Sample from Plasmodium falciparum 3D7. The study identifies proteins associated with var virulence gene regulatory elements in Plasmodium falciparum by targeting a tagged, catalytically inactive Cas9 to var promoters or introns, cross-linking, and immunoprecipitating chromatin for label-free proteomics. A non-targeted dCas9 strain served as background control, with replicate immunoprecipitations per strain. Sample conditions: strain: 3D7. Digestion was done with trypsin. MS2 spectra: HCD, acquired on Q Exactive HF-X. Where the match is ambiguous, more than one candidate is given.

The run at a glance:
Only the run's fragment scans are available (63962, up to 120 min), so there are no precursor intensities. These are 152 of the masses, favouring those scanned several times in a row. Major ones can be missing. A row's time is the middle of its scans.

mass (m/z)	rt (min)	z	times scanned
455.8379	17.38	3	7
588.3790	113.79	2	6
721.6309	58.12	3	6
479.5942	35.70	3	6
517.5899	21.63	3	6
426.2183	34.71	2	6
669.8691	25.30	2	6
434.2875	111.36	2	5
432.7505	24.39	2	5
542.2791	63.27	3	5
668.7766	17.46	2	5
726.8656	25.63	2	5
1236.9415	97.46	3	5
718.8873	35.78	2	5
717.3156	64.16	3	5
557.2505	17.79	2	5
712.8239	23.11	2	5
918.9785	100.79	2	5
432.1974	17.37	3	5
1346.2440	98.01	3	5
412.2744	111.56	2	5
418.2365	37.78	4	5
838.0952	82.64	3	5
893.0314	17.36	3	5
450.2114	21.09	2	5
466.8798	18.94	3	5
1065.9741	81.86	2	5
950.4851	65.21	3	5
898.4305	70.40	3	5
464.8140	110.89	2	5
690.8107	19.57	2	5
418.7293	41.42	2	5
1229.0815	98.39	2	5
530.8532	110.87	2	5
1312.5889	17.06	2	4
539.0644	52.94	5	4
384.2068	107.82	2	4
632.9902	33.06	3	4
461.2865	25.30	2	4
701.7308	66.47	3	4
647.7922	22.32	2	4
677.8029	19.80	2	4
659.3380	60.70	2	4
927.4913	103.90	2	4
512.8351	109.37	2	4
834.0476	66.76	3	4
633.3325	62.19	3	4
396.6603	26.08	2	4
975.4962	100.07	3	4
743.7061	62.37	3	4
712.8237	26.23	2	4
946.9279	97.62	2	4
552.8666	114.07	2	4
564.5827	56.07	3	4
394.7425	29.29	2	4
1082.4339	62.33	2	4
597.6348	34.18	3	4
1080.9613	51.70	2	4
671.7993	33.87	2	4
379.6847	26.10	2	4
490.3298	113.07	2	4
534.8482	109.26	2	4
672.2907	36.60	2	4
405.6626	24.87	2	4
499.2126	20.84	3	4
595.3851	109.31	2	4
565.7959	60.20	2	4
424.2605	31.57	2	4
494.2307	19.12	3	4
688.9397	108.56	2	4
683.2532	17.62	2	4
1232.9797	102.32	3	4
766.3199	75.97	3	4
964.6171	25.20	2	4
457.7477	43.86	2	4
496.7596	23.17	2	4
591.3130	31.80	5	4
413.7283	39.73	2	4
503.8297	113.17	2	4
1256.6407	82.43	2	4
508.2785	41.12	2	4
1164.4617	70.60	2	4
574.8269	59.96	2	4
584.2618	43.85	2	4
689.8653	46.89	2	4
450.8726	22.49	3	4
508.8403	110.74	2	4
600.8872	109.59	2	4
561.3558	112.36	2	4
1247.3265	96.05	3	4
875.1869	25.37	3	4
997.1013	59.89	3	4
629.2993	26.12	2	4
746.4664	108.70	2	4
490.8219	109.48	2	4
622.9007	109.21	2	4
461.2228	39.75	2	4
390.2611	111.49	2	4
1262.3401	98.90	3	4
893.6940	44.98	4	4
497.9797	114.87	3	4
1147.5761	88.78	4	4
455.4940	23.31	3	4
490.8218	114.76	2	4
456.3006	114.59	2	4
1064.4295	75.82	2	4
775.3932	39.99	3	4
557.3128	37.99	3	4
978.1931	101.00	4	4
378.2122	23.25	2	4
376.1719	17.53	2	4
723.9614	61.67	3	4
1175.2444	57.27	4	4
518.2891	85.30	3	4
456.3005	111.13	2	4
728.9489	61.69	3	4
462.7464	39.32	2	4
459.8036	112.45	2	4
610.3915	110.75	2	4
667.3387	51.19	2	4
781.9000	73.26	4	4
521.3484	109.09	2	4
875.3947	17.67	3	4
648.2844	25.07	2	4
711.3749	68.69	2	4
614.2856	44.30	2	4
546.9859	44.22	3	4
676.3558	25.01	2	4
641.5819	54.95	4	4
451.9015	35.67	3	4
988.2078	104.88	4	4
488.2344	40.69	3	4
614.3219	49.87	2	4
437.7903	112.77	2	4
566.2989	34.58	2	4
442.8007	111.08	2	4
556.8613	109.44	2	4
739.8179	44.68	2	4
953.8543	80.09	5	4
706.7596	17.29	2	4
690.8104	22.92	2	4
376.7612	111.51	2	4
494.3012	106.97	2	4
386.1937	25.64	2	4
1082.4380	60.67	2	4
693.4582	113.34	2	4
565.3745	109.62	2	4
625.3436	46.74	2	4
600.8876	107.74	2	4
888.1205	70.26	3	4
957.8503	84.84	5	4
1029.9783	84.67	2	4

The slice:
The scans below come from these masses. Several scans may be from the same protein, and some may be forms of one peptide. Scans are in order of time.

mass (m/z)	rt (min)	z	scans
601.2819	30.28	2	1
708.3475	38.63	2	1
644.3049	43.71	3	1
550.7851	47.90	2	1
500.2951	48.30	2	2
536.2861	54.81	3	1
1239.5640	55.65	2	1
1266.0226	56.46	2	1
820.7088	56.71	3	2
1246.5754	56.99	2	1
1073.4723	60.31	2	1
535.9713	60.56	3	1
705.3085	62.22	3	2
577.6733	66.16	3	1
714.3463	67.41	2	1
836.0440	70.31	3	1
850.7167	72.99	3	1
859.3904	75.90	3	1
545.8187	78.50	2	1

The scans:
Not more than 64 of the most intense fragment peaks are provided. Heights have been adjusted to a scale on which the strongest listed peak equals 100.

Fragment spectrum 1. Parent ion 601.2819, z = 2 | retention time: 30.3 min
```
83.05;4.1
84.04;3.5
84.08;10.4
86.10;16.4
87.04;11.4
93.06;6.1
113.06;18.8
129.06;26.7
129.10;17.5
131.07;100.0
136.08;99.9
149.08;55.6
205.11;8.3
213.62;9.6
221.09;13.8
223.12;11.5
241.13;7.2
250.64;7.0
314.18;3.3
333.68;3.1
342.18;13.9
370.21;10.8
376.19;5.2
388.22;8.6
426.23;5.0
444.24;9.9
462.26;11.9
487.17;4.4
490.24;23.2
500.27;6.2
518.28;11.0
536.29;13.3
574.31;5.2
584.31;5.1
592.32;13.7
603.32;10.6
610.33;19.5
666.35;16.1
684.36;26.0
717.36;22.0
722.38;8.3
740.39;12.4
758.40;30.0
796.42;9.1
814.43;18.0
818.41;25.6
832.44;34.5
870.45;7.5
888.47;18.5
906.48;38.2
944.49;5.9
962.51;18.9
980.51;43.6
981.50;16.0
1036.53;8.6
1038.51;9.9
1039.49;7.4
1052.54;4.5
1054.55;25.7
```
Labelled peaks: y_3 = 376.19, y_4 = 490.24, y_5 = 603.32, y_6 = 717.36, y_7 = 818.41, y_9 = 1038.51, b_2 = 221.09, int. NIN = 342.18, Imm-L/I = 86.10, Imm-Y = 136.08
Candidates, best first:
  YGYTNINNSR - confident, 99%

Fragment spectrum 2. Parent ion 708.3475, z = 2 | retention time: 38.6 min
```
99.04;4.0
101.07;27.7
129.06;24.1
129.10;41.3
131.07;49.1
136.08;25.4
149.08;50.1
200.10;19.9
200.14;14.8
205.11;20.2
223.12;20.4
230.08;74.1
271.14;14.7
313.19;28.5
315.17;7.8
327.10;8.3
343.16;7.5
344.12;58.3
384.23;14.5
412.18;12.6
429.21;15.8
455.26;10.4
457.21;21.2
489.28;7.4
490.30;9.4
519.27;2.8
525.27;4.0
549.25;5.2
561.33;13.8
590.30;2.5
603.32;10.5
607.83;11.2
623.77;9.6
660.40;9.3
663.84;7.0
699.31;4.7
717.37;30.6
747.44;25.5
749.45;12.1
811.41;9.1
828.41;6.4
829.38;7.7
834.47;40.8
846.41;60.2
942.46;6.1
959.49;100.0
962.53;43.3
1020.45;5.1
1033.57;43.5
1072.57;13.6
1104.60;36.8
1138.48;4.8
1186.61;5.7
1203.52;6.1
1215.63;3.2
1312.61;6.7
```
Labelled peaks: y_4 = 489.28, y_5 = 603.32, y_6 = 717.37, y_7 = 846.41, y_8 = 959.49, y_9 = 1072.57, b_2 = 230.08, b_3 = 344.12, b_4 = 457.21, y_7-NH3 = 829.38, y_8-NH3 = 942.46, b_3-NH3 = 327.10, a_4 = 429.21, int. TNV = 315.17, int. DNI = 343.16
Candidates, best first:
  NDNILENNTNVR - confident, 99%

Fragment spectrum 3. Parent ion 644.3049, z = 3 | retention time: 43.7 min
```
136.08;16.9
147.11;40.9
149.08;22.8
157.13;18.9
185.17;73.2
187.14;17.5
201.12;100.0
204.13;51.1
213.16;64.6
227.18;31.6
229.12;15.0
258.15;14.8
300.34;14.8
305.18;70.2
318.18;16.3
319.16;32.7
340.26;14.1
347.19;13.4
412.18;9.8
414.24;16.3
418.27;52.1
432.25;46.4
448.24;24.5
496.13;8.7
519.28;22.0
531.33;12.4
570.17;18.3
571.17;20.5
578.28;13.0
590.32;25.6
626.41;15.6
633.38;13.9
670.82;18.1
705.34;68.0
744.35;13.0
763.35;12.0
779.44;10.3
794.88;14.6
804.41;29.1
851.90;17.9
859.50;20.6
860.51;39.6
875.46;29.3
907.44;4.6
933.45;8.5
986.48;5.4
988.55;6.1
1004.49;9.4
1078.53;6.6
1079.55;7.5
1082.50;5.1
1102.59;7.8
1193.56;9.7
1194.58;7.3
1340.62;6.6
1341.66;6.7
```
Labelled peaks: y_1 = 147.11, y_2 = 204.13, y_3 = 305.18, y_6 = 578.28, y_10 = 1078.53, y_11 = 1193.56, y_12 = 1340.62, y_12^2+ = 670.82, y_13^2+ = 744.35, y_14^2+ = 794.88, y_15^2+ = 851.90, b_2 = 229.12, a_2 = 201.12
Candidates, best first:
  DINTFFDDEKKGESTGK - confident, 99%

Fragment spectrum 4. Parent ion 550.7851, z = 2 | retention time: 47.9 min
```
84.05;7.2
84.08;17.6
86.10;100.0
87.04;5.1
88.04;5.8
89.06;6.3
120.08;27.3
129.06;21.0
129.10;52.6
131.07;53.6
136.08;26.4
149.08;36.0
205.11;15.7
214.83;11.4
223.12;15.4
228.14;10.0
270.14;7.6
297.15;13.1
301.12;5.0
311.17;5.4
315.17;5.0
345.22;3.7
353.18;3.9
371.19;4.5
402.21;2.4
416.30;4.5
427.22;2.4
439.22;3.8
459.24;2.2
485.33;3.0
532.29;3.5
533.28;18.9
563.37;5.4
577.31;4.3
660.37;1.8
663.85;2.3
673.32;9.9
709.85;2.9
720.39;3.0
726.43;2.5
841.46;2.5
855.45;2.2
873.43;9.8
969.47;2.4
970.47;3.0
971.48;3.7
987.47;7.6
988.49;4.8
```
Labelled peaks: y_3 = 439.22, y_5 = 673.32, y_7 = 873.43, y_8 = 987.47, b_2 = 228.14, b_3 = 315.17, y_1-H2O = 129.10, y_8-H2O = 969.47, y_8-NH3 = 970.47, b_3-H2O = 297.15, Imm-E-H2O = 84.05, Imm-K-NH3 = 84.08, Imm-L/I = 86.10, Imm-F = 120.08, Imm-Y = 136.08
Candidates, best first:
  INSLSFYEK - confident, 98%

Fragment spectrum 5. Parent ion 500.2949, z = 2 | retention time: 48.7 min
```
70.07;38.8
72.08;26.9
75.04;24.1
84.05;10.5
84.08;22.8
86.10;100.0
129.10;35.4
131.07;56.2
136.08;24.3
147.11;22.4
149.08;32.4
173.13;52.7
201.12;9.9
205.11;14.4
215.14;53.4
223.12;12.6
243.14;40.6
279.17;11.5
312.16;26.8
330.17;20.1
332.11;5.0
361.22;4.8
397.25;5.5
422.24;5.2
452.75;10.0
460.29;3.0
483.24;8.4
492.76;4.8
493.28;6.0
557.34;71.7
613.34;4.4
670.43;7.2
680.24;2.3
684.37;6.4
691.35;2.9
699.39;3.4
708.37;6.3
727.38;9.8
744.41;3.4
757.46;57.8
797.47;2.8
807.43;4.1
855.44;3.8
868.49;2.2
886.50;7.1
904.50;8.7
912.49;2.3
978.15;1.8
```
Labelled peaks: y_3 = 361.22, y_4 = 460.29, y_5 = 557.34, y_5^2+ = 279.17, y_6 = 670.43, y_7 = 757.46, y_8 = 886.50, b_2 = 243.14, b_3 = 330.17, y_8-H2O = 868.49, b_3-H2O = 312.16, a_2 = 215.14, int. SL-CO = 173.13, int. SL = 201.12, int. SLPV = 397.25, Imm-P = 70.07, Imm-V = 72.08, Imm-E-H2O = 84.05, Imm-L/I = 86.10
Candidates, best first:
  LESLPVSVR - confident, 99%

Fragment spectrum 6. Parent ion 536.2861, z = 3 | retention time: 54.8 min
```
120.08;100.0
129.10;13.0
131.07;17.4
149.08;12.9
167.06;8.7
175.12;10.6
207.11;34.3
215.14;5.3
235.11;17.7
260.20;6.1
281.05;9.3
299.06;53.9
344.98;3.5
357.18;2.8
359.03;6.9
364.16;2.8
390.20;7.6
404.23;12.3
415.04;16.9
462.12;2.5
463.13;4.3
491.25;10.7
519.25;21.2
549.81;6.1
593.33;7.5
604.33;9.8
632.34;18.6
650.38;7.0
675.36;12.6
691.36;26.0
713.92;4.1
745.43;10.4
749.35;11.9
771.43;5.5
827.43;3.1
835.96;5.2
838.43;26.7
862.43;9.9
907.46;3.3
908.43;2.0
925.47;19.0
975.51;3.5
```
Labelled peaks: y_1 = 175.12, y_4 = 404.23, y_5 = 519.25, y_6 = 632.34, y_7 = 745.43, y_12^2+ = 675.36, b_6 = 749.35, b_7 = 862.43, b_8 = 975.51
Candidates, best first:
  KENYDVILIDTAGR - confident, 99%
Probable co-eluting peptide: FSFSLTNEK/2 at m/z 536.77, with b_2 = 235.11, y_3 = 390.20, y_4 = 491.25, y_5 = 604.33, y_6 = 691.36, y_7 = 838.43, y_8 = 925.47

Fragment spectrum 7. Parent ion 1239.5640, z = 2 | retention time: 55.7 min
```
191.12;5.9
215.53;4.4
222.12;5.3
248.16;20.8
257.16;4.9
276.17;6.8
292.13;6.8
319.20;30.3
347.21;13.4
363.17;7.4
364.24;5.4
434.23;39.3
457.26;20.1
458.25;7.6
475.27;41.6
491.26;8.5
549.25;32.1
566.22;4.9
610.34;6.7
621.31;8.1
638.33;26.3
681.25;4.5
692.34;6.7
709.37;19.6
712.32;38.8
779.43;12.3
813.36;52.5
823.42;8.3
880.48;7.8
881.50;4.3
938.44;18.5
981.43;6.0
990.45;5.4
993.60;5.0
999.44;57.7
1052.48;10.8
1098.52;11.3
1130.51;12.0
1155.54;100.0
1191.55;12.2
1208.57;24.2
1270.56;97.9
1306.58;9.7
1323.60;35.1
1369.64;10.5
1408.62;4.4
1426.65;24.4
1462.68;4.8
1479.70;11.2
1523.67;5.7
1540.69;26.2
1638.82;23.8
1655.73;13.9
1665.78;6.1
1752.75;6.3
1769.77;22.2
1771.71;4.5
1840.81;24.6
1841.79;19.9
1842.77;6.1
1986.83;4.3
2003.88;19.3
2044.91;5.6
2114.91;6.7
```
Labelled peaks: y_2 = 248.16, y_3 = 319.20, y_4 = 434.23, y_5 = 549.25, y_6 = 712.32, y_7 = 813.36, y_8 = 999.44, y_9 = 1098.52, y_10 = 1155.54, y_11 = 1270.56, y_12 = 1369.64, y_13 = 1426.65, y_14 = 1540.69, y_15 = 1655.73, y_16 = 1769.77, y_17 = 1840.81, y_18 = 2003.88, y_20^2+ = 1130.51, b_3 = 347.21, b_4 = 475.27, b_5 = 638.33, b_6 = 709.37, b_7 = 823.42, b_8 = 938.44, b_9 = 1052.48, b_11 = 1208.57, b_12 = 1323.60, b_14 = 1479.70, b_15 = 1665.78, b_18 = 2044.91, y_8-H2O = 981.43, y_14-NH3 = 1523.67, y_16-NH3 = 1752.75, y_18-NH3 = 1986.83, y_19-NH3 = 2114.91, b_4-H2O = 457.26, b_5-NH3 = 621.31, b_6-NH3 = 692.34, b_11-NH3 = 1191.55, b_12-NH3 = 1306.58, b_14-NH3 = 1462.68, a_2 = 191.12, a_5 = 610.34, int. KQ = 257.16, int. FK = 276.17, int. QY = 292.13, int. QYA = 363.17, int. KQYA = 491.26
Candidates, best first:
  AFKQYANDNGVDGVWTYDDATK - confident, 99%

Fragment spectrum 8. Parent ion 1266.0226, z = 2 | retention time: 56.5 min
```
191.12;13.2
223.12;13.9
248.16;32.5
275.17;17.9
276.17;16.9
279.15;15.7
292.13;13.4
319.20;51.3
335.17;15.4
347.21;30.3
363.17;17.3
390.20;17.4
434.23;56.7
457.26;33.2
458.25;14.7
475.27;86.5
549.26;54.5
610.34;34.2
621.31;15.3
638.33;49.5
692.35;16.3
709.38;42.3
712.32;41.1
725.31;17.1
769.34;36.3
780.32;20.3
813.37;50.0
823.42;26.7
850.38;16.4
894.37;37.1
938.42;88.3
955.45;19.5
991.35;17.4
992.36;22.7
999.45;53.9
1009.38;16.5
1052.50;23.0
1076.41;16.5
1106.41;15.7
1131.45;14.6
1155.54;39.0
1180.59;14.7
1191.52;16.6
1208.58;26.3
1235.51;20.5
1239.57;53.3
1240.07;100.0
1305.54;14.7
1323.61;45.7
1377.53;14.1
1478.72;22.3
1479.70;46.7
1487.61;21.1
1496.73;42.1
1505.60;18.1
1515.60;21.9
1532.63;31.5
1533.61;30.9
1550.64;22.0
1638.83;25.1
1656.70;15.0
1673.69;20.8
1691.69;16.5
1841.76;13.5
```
Compared with scan 7, this peptide measures about 52.92 Da heavier. The peaks in common include that scan's y_2, y_3, y_4, y_5, y_6, y_7, y_8 and y_10. Shifted by that mass: that scan's b_14 to 1532.63.
Labelled peaks: y_2 = 248.16, y_3 = 319.20, y_4 = 434.23, y_5 = 549.26, y_6 = 712.32, y_7 = 813.37, y_8 = 999.45, y_10 = 1155.54, b_3 = 347.21, b_4 = 475.27, b_5 = 638.33, b_6 = 709.38, b_7 = 823.42, b_9 = 1052.50, b_11 = 1208.58, b_14 = 1532.63, b_4-H2O = 457.26, b_4-NH3 = 458.25, b_5-NH3 = 621.31, b_6-NH3 = 692.35, a_2 = 191.12, a_5 = 610.34, int. FK = 276.17, int. QY = 292.13, int. QYA = 363.17
Candidates, best first:
  AFKQYANDNGVDGVWTYDDATK with an iron(III) ion in place of three protons (+52.911 Da) (unlocalised) - probable, 90%

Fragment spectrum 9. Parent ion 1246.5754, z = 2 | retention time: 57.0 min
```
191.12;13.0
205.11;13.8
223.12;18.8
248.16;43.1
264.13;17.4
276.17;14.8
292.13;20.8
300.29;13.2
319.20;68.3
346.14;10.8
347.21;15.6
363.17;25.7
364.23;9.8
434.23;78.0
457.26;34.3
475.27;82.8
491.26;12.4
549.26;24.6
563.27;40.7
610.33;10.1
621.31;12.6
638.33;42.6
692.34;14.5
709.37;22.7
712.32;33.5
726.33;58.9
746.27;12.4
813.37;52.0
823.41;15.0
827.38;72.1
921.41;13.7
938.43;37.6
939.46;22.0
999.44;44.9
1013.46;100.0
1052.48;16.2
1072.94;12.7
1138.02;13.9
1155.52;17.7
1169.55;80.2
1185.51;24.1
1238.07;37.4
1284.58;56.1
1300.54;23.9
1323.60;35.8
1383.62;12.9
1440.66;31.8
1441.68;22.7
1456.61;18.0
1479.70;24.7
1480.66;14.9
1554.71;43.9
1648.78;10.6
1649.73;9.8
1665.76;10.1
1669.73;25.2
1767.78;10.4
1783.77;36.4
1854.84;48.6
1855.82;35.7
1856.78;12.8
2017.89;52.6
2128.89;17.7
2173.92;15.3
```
Labelled peaks: none made
Candidates, best first: unassigned

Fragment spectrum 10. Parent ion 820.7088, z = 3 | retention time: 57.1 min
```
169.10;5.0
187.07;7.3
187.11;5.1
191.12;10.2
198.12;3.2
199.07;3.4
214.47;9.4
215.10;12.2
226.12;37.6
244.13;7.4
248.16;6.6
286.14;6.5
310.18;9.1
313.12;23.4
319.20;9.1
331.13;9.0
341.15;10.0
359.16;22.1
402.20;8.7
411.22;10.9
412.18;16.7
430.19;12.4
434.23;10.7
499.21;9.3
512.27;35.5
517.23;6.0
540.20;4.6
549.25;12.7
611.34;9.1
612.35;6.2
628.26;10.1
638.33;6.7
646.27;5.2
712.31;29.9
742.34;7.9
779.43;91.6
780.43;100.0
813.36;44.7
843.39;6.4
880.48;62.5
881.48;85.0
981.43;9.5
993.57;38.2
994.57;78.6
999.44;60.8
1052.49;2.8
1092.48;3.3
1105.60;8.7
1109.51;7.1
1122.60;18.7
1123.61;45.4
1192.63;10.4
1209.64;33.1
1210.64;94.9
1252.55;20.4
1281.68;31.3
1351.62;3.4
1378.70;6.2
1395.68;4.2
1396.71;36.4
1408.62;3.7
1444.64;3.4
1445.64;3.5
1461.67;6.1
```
Against scan 7, the neutral mass is about 18.01 Da lighter. Recurring here: scan 7's b_9, y_2, y_3, y_4, y_5, y_6, y_7 and y_8. Shifted by that mass: that scan's b_14 to 1461.67, y_11 to 1252.55, y_12 to 1351.62, y_13 to 1408.62.
Labelled peaks: y_2 = 248.16, y_3 = 319.20, y_4 = 434.23, y_5 = 549.25, y_6 = 712.31, y_7 = 813.36, y_8 = 999.44, y_11 = 1252.55, y_12 = 1351.62, y_13 = 1408.62, b_5 = 638.33, b_9 = 1052.49, b_10 = 1109.51, b_14 = 1461.67, y_8-H2O = 981.43, b_10-NH3 = 1092.48, b_14-NH3 = 1444.64, a_2 = 191.12, b_14-NH3 iso1 = 1445.64
Candidates, best first:
  AFKQYANDNGVD(-h2o)GVWTYDDATK - probable, 85%

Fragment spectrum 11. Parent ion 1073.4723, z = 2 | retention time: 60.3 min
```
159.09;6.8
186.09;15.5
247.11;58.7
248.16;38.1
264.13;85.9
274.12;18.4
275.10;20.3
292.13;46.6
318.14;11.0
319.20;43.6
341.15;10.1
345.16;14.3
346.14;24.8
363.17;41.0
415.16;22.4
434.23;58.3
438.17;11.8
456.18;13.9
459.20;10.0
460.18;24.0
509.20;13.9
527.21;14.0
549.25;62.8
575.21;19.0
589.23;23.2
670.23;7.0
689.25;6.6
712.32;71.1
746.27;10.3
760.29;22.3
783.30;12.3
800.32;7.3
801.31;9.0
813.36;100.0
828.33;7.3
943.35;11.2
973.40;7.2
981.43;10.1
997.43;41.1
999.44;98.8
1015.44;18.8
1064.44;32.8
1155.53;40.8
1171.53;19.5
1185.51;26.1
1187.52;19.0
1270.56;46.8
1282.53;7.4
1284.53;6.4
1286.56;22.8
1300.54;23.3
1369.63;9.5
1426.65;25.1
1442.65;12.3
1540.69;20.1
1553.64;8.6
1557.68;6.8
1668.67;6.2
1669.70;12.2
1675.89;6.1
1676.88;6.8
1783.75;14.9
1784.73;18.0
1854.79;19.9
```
Labelled peaks: none made
Candidates, best first: no confident match

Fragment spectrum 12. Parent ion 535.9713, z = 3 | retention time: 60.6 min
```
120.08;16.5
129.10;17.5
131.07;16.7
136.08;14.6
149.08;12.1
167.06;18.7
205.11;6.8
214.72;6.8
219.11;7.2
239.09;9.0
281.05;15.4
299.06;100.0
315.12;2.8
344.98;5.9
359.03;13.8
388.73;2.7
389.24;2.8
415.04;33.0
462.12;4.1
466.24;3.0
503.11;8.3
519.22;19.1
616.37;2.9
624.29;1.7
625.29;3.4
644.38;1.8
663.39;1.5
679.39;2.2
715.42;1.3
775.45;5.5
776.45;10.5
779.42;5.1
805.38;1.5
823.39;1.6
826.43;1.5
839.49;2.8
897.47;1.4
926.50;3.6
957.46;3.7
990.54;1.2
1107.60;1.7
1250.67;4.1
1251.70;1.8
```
Labelled peaks: y_3 = 389.24, y_5 = 616.37, y_6 = 779.42, y_7 = 926.50, y_10 = 1250.67, b_8 = 990.54, y_1-H2O = 129.10, Imm-F = 120.08, Imm-Y = 136.08
Candidates, best first:
  INKPNIFYNLIEK - probable, 90%

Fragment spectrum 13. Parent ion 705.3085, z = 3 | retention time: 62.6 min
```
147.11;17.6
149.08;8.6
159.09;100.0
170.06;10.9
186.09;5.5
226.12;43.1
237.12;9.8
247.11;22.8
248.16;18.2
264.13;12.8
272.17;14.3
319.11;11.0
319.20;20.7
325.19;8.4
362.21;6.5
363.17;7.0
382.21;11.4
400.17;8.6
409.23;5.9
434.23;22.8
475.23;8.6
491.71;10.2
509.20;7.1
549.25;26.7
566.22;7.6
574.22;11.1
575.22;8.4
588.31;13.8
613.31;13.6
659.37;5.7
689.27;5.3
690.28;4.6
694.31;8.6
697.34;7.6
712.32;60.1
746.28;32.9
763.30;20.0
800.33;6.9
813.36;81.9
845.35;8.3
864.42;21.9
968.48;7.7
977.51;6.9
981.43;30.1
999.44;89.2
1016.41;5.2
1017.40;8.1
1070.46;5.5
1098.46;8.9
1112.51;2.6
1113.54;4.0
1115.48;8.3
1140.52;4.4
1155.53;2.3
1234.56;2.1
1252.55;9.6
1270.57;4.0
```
Relative to scan 10, this peptide measures about 346.20 Da lighter. Shared peaks include scan 10's y_2, y_3, y_4, y_5, y_6, y_7, y_8 and y_11. Moved by the same mass: scan 10's b_10 to 763.30 (b_7 here), b_14 to 1115.48 (b_11 here).
Labelled peaks: y_1 = 147.11, y_2 = 248.16, y_3 = 319.20, y_4 = 434.23, y_5 = 549.25, y_6 = 712.32, y_7 = 813.36, y_8 = 999.44, y_10 = 1155.53, y_11 = 1252.55, b_3 = 363.17, b_7 = 763.30, b_10 = 1016.41, b_11 = 1115.48, y_6-H2O = 694.31, y_8-H2O = 981.43, y_8-NH3^2+ = 491.71, b_5-H2O = 574.22, b_7-NH3 = 746.28, b_8-NH3 = 845.35, b_11-NH3 = 1098.46, a_2 = 264.13, int. AN = 186.09, Imm-W = 159.09
Candidates, best first:
  QYANDNGVD(-h2o)GVWTYDDATK - probable, 85%

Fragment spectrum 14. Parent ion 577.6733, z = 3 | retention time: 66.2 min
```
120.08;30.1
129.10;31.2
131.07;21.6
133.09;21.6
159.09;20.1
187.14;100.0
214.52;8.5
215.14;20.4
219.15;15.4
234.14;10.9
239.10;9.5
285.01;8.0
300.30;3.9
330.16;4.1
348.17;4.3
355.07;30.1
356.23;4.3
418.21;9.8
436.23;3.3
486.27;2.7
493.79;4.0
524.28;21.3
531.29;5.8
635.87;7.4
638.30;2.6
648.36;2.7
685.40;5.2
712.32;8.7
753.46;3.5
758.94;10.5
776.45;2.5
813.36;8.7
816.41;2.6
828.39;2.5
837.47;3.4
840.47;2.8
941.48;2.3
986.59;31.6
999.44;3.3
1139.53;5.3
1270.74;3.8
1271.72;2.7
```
Labelled peaks: y_2 = 234.14, y_6 = 648.36, y_7 = 776.45, y_9 = 986.59, y_9^2+ = 493.79, y_12 = 1270.74, y_12^2+ = 635.87, y_13^2+ = 685.40, y_14^2+ = 758.94, b_2 = 215.14, y_1-H2O = 129.10, a_2 = 187.14, int. FVGN = 418.21, Imm-F = 120.08
Candidates, best first:
  TIFVGNIPIKDVSISK - probable, 90%

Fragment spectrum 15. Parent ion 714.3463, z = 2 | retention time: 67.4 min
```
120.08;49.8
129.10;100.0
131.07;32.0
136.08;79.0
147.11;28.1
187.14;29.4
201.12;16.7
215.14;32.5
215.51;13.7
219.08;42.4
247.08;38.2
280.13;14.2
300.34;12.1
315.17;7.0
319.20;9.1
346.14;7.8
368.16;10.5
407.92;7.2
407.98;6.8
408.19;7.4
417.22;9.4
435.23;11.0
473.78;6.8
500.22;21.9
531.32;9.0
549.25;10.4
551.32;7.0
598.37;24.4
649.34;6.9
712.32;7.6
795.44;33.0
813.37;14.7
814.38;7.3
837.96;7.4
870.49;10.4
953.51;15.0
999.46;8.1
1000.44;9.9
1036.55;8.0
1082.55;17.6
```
Labelled peaks: y_1 = 147.11, y_4 = 551.32, y_6 = 795.44, y_8 = 953.51, y_9 = 1082.55, b_2 = 247.08, b_3 = 346.14, y_1-H2O = 129.10, a_2 = 219.08, int. PFY = 408.19, int. PFYIQ = 649.34, Imm-F = 120.08, Imm-Y = 136.08
Candidates, best first:
  DMVESAPFYIQK - confident, 99%

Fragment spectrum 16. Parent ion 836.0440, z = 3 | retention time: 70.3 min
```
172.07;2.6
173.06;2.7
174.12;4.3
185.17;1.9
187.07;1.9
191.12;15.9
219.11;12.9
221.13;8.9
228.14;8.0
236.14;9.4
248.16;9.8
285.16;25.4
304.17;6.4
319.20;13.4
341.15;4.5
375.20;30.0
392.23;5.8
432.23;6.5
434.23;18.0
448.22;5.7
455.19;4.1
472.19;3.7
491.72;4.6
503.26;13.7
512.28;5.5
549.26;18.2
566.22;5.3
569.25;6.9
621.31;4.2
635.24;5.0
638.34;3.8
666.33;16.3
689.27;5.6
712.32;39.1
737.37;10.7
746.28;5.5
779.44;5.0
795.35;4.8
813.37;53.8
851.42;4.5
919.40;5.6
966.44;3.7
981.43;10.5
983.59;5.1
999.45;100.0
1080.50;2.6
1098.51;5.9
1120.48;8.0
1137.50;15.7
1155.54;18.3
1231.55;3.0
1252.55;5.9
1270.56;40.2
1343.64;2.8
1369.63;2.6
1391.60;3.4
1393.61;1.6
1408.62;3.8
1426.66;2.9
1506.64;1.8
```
Relative to scan 7, the neutral mass is about 28.00 Da heavier. Shared peaks include that scan's y_6, y_7, y_8, y_9, y_10, y_11, y_12 and y_13. Moved by the same mass: scan 7's b_3 to 375.20, b_4 to 503.26, b_5 to 666.33, b_6 to 737.37, b_8 to 966.44.
Labelled peaks: y_2 = 248.16, y_3 = 319.20, y_4 = 434.23, y_5 = 549.26, y_6 = 712.32, y_7 = 813.37, y_8 = 999.45, y_9 = 1098.51, y_10 = 1155.54, y_11 = 1270.56, y_12 = 1369.63, y_13 = 1426.66, b_2 = 219.11, b_3 = 375.20, b_4 = 503.26, b_5 = 666.33, b_6 = 737.37, b_8 = 966.44, b_10 = 1137.50, b_10^2+ = 569.25, b_13 = 1408.62, y_7-H2O = 795.35, y_8-H2O = 981.43, y_8-NH3^2+ = 491.72, y_9-H2O = 1080.50, y_11-H2O = 1252.55, b_10-NH3 = 1120.48, b_13-NH3 = 1391.60, a_2 = 191.12, a_5 = 638.34, int. NG = 172.07, int. DG = 173.06, int. DA = 187.07, int. K(fo)Q = 285.16, int. FK(fo) = 304.17, int. FK(fo)Q = 432.23, int. K(fo)QY = 448.22
Candidates, best first:
  AFK(fo)QYANDNGVDGVWTYDDATK - probable, 85%

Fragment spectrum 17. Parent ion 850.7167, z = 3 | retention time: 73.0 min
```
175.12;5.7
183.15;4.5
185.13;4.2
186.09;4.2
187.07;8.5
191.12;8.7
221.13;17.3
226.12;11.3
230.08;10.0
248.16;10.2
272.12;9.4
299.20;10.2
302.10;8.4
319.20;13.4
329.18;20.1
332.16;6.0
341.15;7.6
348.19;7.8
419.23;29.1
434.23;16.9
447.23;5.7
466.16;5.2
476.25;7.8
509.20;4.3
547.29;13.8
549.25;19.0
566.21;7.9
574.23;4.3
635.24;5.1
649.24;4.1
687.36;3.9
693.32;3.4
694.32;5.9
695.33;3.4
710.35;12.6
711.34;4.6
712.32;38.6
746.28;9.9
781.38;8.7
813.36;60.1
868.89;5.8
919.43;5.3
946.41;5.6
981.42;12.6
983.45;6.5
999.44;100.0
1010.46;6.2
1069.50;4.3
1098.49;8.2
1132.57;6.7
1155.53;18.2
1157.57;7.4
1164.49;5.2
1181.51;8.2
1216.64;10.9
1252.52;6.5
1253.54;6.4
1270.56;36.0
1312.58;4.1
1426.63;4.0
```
Relative to scan 7, the neutral mass is about 72.01 Da heavier. Recurring here: that scan's y_5, y_6, y_7, y_8, y_9, y_10, y_11 and y_13. Moved by the same mass: scan 7's b_3 to 419.23, b_4 to 547.29, b_5 to 710.35, b_6 to 781.38, b_8 to 1010.46.
Labelled peaks: y_2 = 248.16, y_3 = 319.20, y_4 = 434.23, y_5 = 549.25, y_6 = 712.32, y_7 = 813.36, y_8 = 999.44, y_9 = 1098.49, y_10 = 1155.53, y_11 = 1270.56, y_13 = 1426.63, b_3 = 419.23, b_4 = 547.29, b_5 = 710.35, b_6 = 781.38, b_8 = 1010.46, b_10 = 1181.51, y_8-H2O = 981.42, y_11-NH3 = 1253.54, b_5-NH3 = 693.32, b_10-NH3 = 1164.49, a_2 = 191.12, int. AN = 186.09, int. DA = 187.07, int. ND = 230.08, int. GVD = 272.12, int. DDA = 302.10, int. K(lac)Q = 329.18, int. FK(lac) = 348.19, int. FK(lac)Q = 476.25
Candidates, best first:
  AFK(lac)QYANDNGVDGVWTYDDATK - likely, 75%

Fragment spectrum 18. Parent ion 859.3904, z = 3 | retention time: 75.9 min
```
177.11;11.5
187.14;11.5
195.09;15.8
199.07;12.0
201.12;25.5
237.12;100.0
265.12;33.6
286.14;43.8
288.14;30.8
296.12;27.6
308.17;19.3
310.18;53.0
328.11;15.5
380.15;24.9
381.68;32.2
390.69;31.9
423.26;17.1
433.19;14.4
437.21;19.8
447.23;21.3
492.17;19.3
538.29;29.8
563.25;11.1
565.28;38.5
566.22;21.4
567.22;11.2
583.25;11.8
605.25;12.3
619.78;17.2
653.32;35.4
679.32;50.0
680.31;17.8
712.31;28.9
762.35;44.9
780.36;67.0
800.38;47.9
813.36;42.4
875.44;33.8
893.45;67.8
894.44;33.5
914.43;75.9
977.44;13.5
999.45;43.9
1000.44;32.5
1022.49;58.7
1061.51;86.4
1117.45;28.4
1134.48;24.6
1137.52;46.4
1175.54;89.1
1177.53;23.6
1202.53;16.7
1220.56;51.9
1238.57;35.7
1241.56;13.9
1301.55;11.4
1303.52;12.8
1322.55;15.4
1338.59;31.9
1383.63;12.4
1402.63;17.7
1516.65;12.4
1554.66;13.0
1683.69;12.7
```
Labelled peaks: y_2 = 310.18, y_3 = 423.26, y_4 = 538.29, y_5 = 653.32, y_6 = 800.38, y_7 = 914.43, y_8 = 1061.51, y_9 = 1175.54, y_10 = 1338.59, y_12 = 1554.66, y_13 = 1683.69, b_2 = 195.09, b_3 = 308.17, b_4 = 437.21, b_5 = 565.28, b_6 = 679.32, b_7 = 780.36, b_7^2+ = 390.69, b_8 = 893.45, b_8^2+ = 447.23, b_9 = 1022.49, b_10 = 1137.52, b_11 = 1238.57, b_11^2+ = 619.78, b_7-H2O = 762.35, b_7-H2O^2+ = 381.68, b_8-H2O = 875.44, b_11-H2O = 1220.56, b_12-H2O = 1383.63, int. TY-CO = 237.12, int. TY = 265.12, int. DTY = 380.15, int. NFDD = 492.17
Candidates, best first:
  HGLEQNTLEDTYNFNFDDIYK - confident, 99%

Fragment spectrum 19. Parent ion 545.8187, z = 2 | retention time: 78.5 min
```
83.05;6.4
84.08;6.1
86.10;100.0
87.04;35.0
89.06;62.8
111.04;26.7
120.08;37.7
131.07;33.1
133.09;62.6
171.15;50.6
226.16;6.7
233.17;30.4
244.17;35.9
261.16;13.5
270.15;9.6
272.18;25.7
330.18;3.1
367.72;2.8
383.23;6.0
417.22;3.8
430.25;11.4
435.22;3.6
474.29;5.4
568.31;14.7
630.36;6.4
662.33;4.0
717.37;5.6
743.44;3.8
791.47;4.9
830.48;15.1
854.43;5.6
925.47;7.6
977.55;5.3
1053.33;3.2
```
Labelled peaks: y_2 = 244.17, y_3 = 430.25, y_5 = 630.36, y_7 = 830.48, y_8 = 977.55, b_2 = 261.16, y_2-H2O = 226.16, b_3-H2O = 330.18, a_2 = 233.17, int. FSLS = 435.22, Imm-K-NH3 = 84.08, Imm-L/I = 86.10, Imm-F = 120.08
Candidates, best first:
  IFSLSIWPK - confident, 99%

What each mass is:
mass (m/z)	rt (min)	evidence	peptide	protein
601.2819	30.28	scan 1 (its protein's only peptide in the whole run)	YGYTNINNSR	Derlin (Q8IJ82) (rests on one peptide)
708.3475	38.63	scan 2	NDNILENNTNVR	Uncharacterized protein (Q8IB11)
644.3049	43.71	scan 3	DINTFFDDEKKGESTGK	Uncharacterized protein (Q8IB11)
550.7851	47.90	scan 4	INSLSFYEK	phosphatidate phosphatase (O77317)
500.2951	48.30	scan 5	LESLPVSVR	26S proteasome regulatory subunit RPN1, putative (O96153)
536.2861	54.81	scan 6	KENYDVILIDTAGR	Signal recognition particle receptor subunit alpha, putative (Q8ID42)
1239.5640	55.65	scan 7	AFKQYANDNGVDGVWTYDDATK	spg of Streptococcus sp., a contaminant
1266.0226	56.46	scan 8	AFKQYANDNGVDGVWTYDDATK with an iron(III) ion in place of three protons (+52.911 Da); the site is not settled	spg of Streptococcus sp., a contaminant
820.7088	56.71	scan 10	AFKQYANDNGVD(-h2o)GVWTYDDATK	spg of Streptococcus sp., a contaminant
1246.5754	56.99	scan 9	no label	-
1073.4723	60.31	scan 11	no label	-
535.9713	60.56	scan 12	INKPNIFYNLIEK	DNA ligase (Q8IES4)
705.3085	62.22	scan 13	QYANDNGVD(-h2o)GVWTYDDATK	spg of Streptococcus sp., a contaminant
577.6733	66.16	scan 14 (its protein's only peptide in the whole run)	TIFVGNIPIKDVSISK	RNA-binding protein 34, putative (Q8IJK1) (rests on one peptide)
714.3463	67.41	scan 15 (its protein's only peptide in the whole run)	DMVESAPFYIQK	Ribosomal protein L12, mitochondrial, putative (O96202) (rests on one peptide)
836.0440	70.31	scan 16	AFK(fo)QYANDNGVDGVWTYDDATK	spg of Streptococcus sp., a contaminant
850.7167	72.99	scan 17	AFK(lac)QYANDNGVDGVWTYDDATK (uncertain)	spg of Streptococcus sp., a contaminant, if the peptide is right
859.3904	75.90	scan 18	HGLEQNTLEDTYNFNFDDIYK	Uncharacterized protein (Q8IB11)
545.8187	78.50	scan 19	IFSLSIWPK	Eukaryotic translation initiation factor 3 subunit C (Q8I5Y3)

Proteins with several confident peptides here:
- Scans 2, 3 and 18: 3 peptides of Uncharacterized protein (PF3D7_0817600, Q8IB11). These scans cover residues 322-333, 706-726 and 900-916 of its 962 residues.
- Scans 7, 8, 10, 13 and 16: 2 peptides of Immunoglobulin G-binding protein G (spg, P06654, Streptococcus sp.), a common contaminant. These scans cover residues 325-346 of its 448 residues. Scan 17 may belong here too.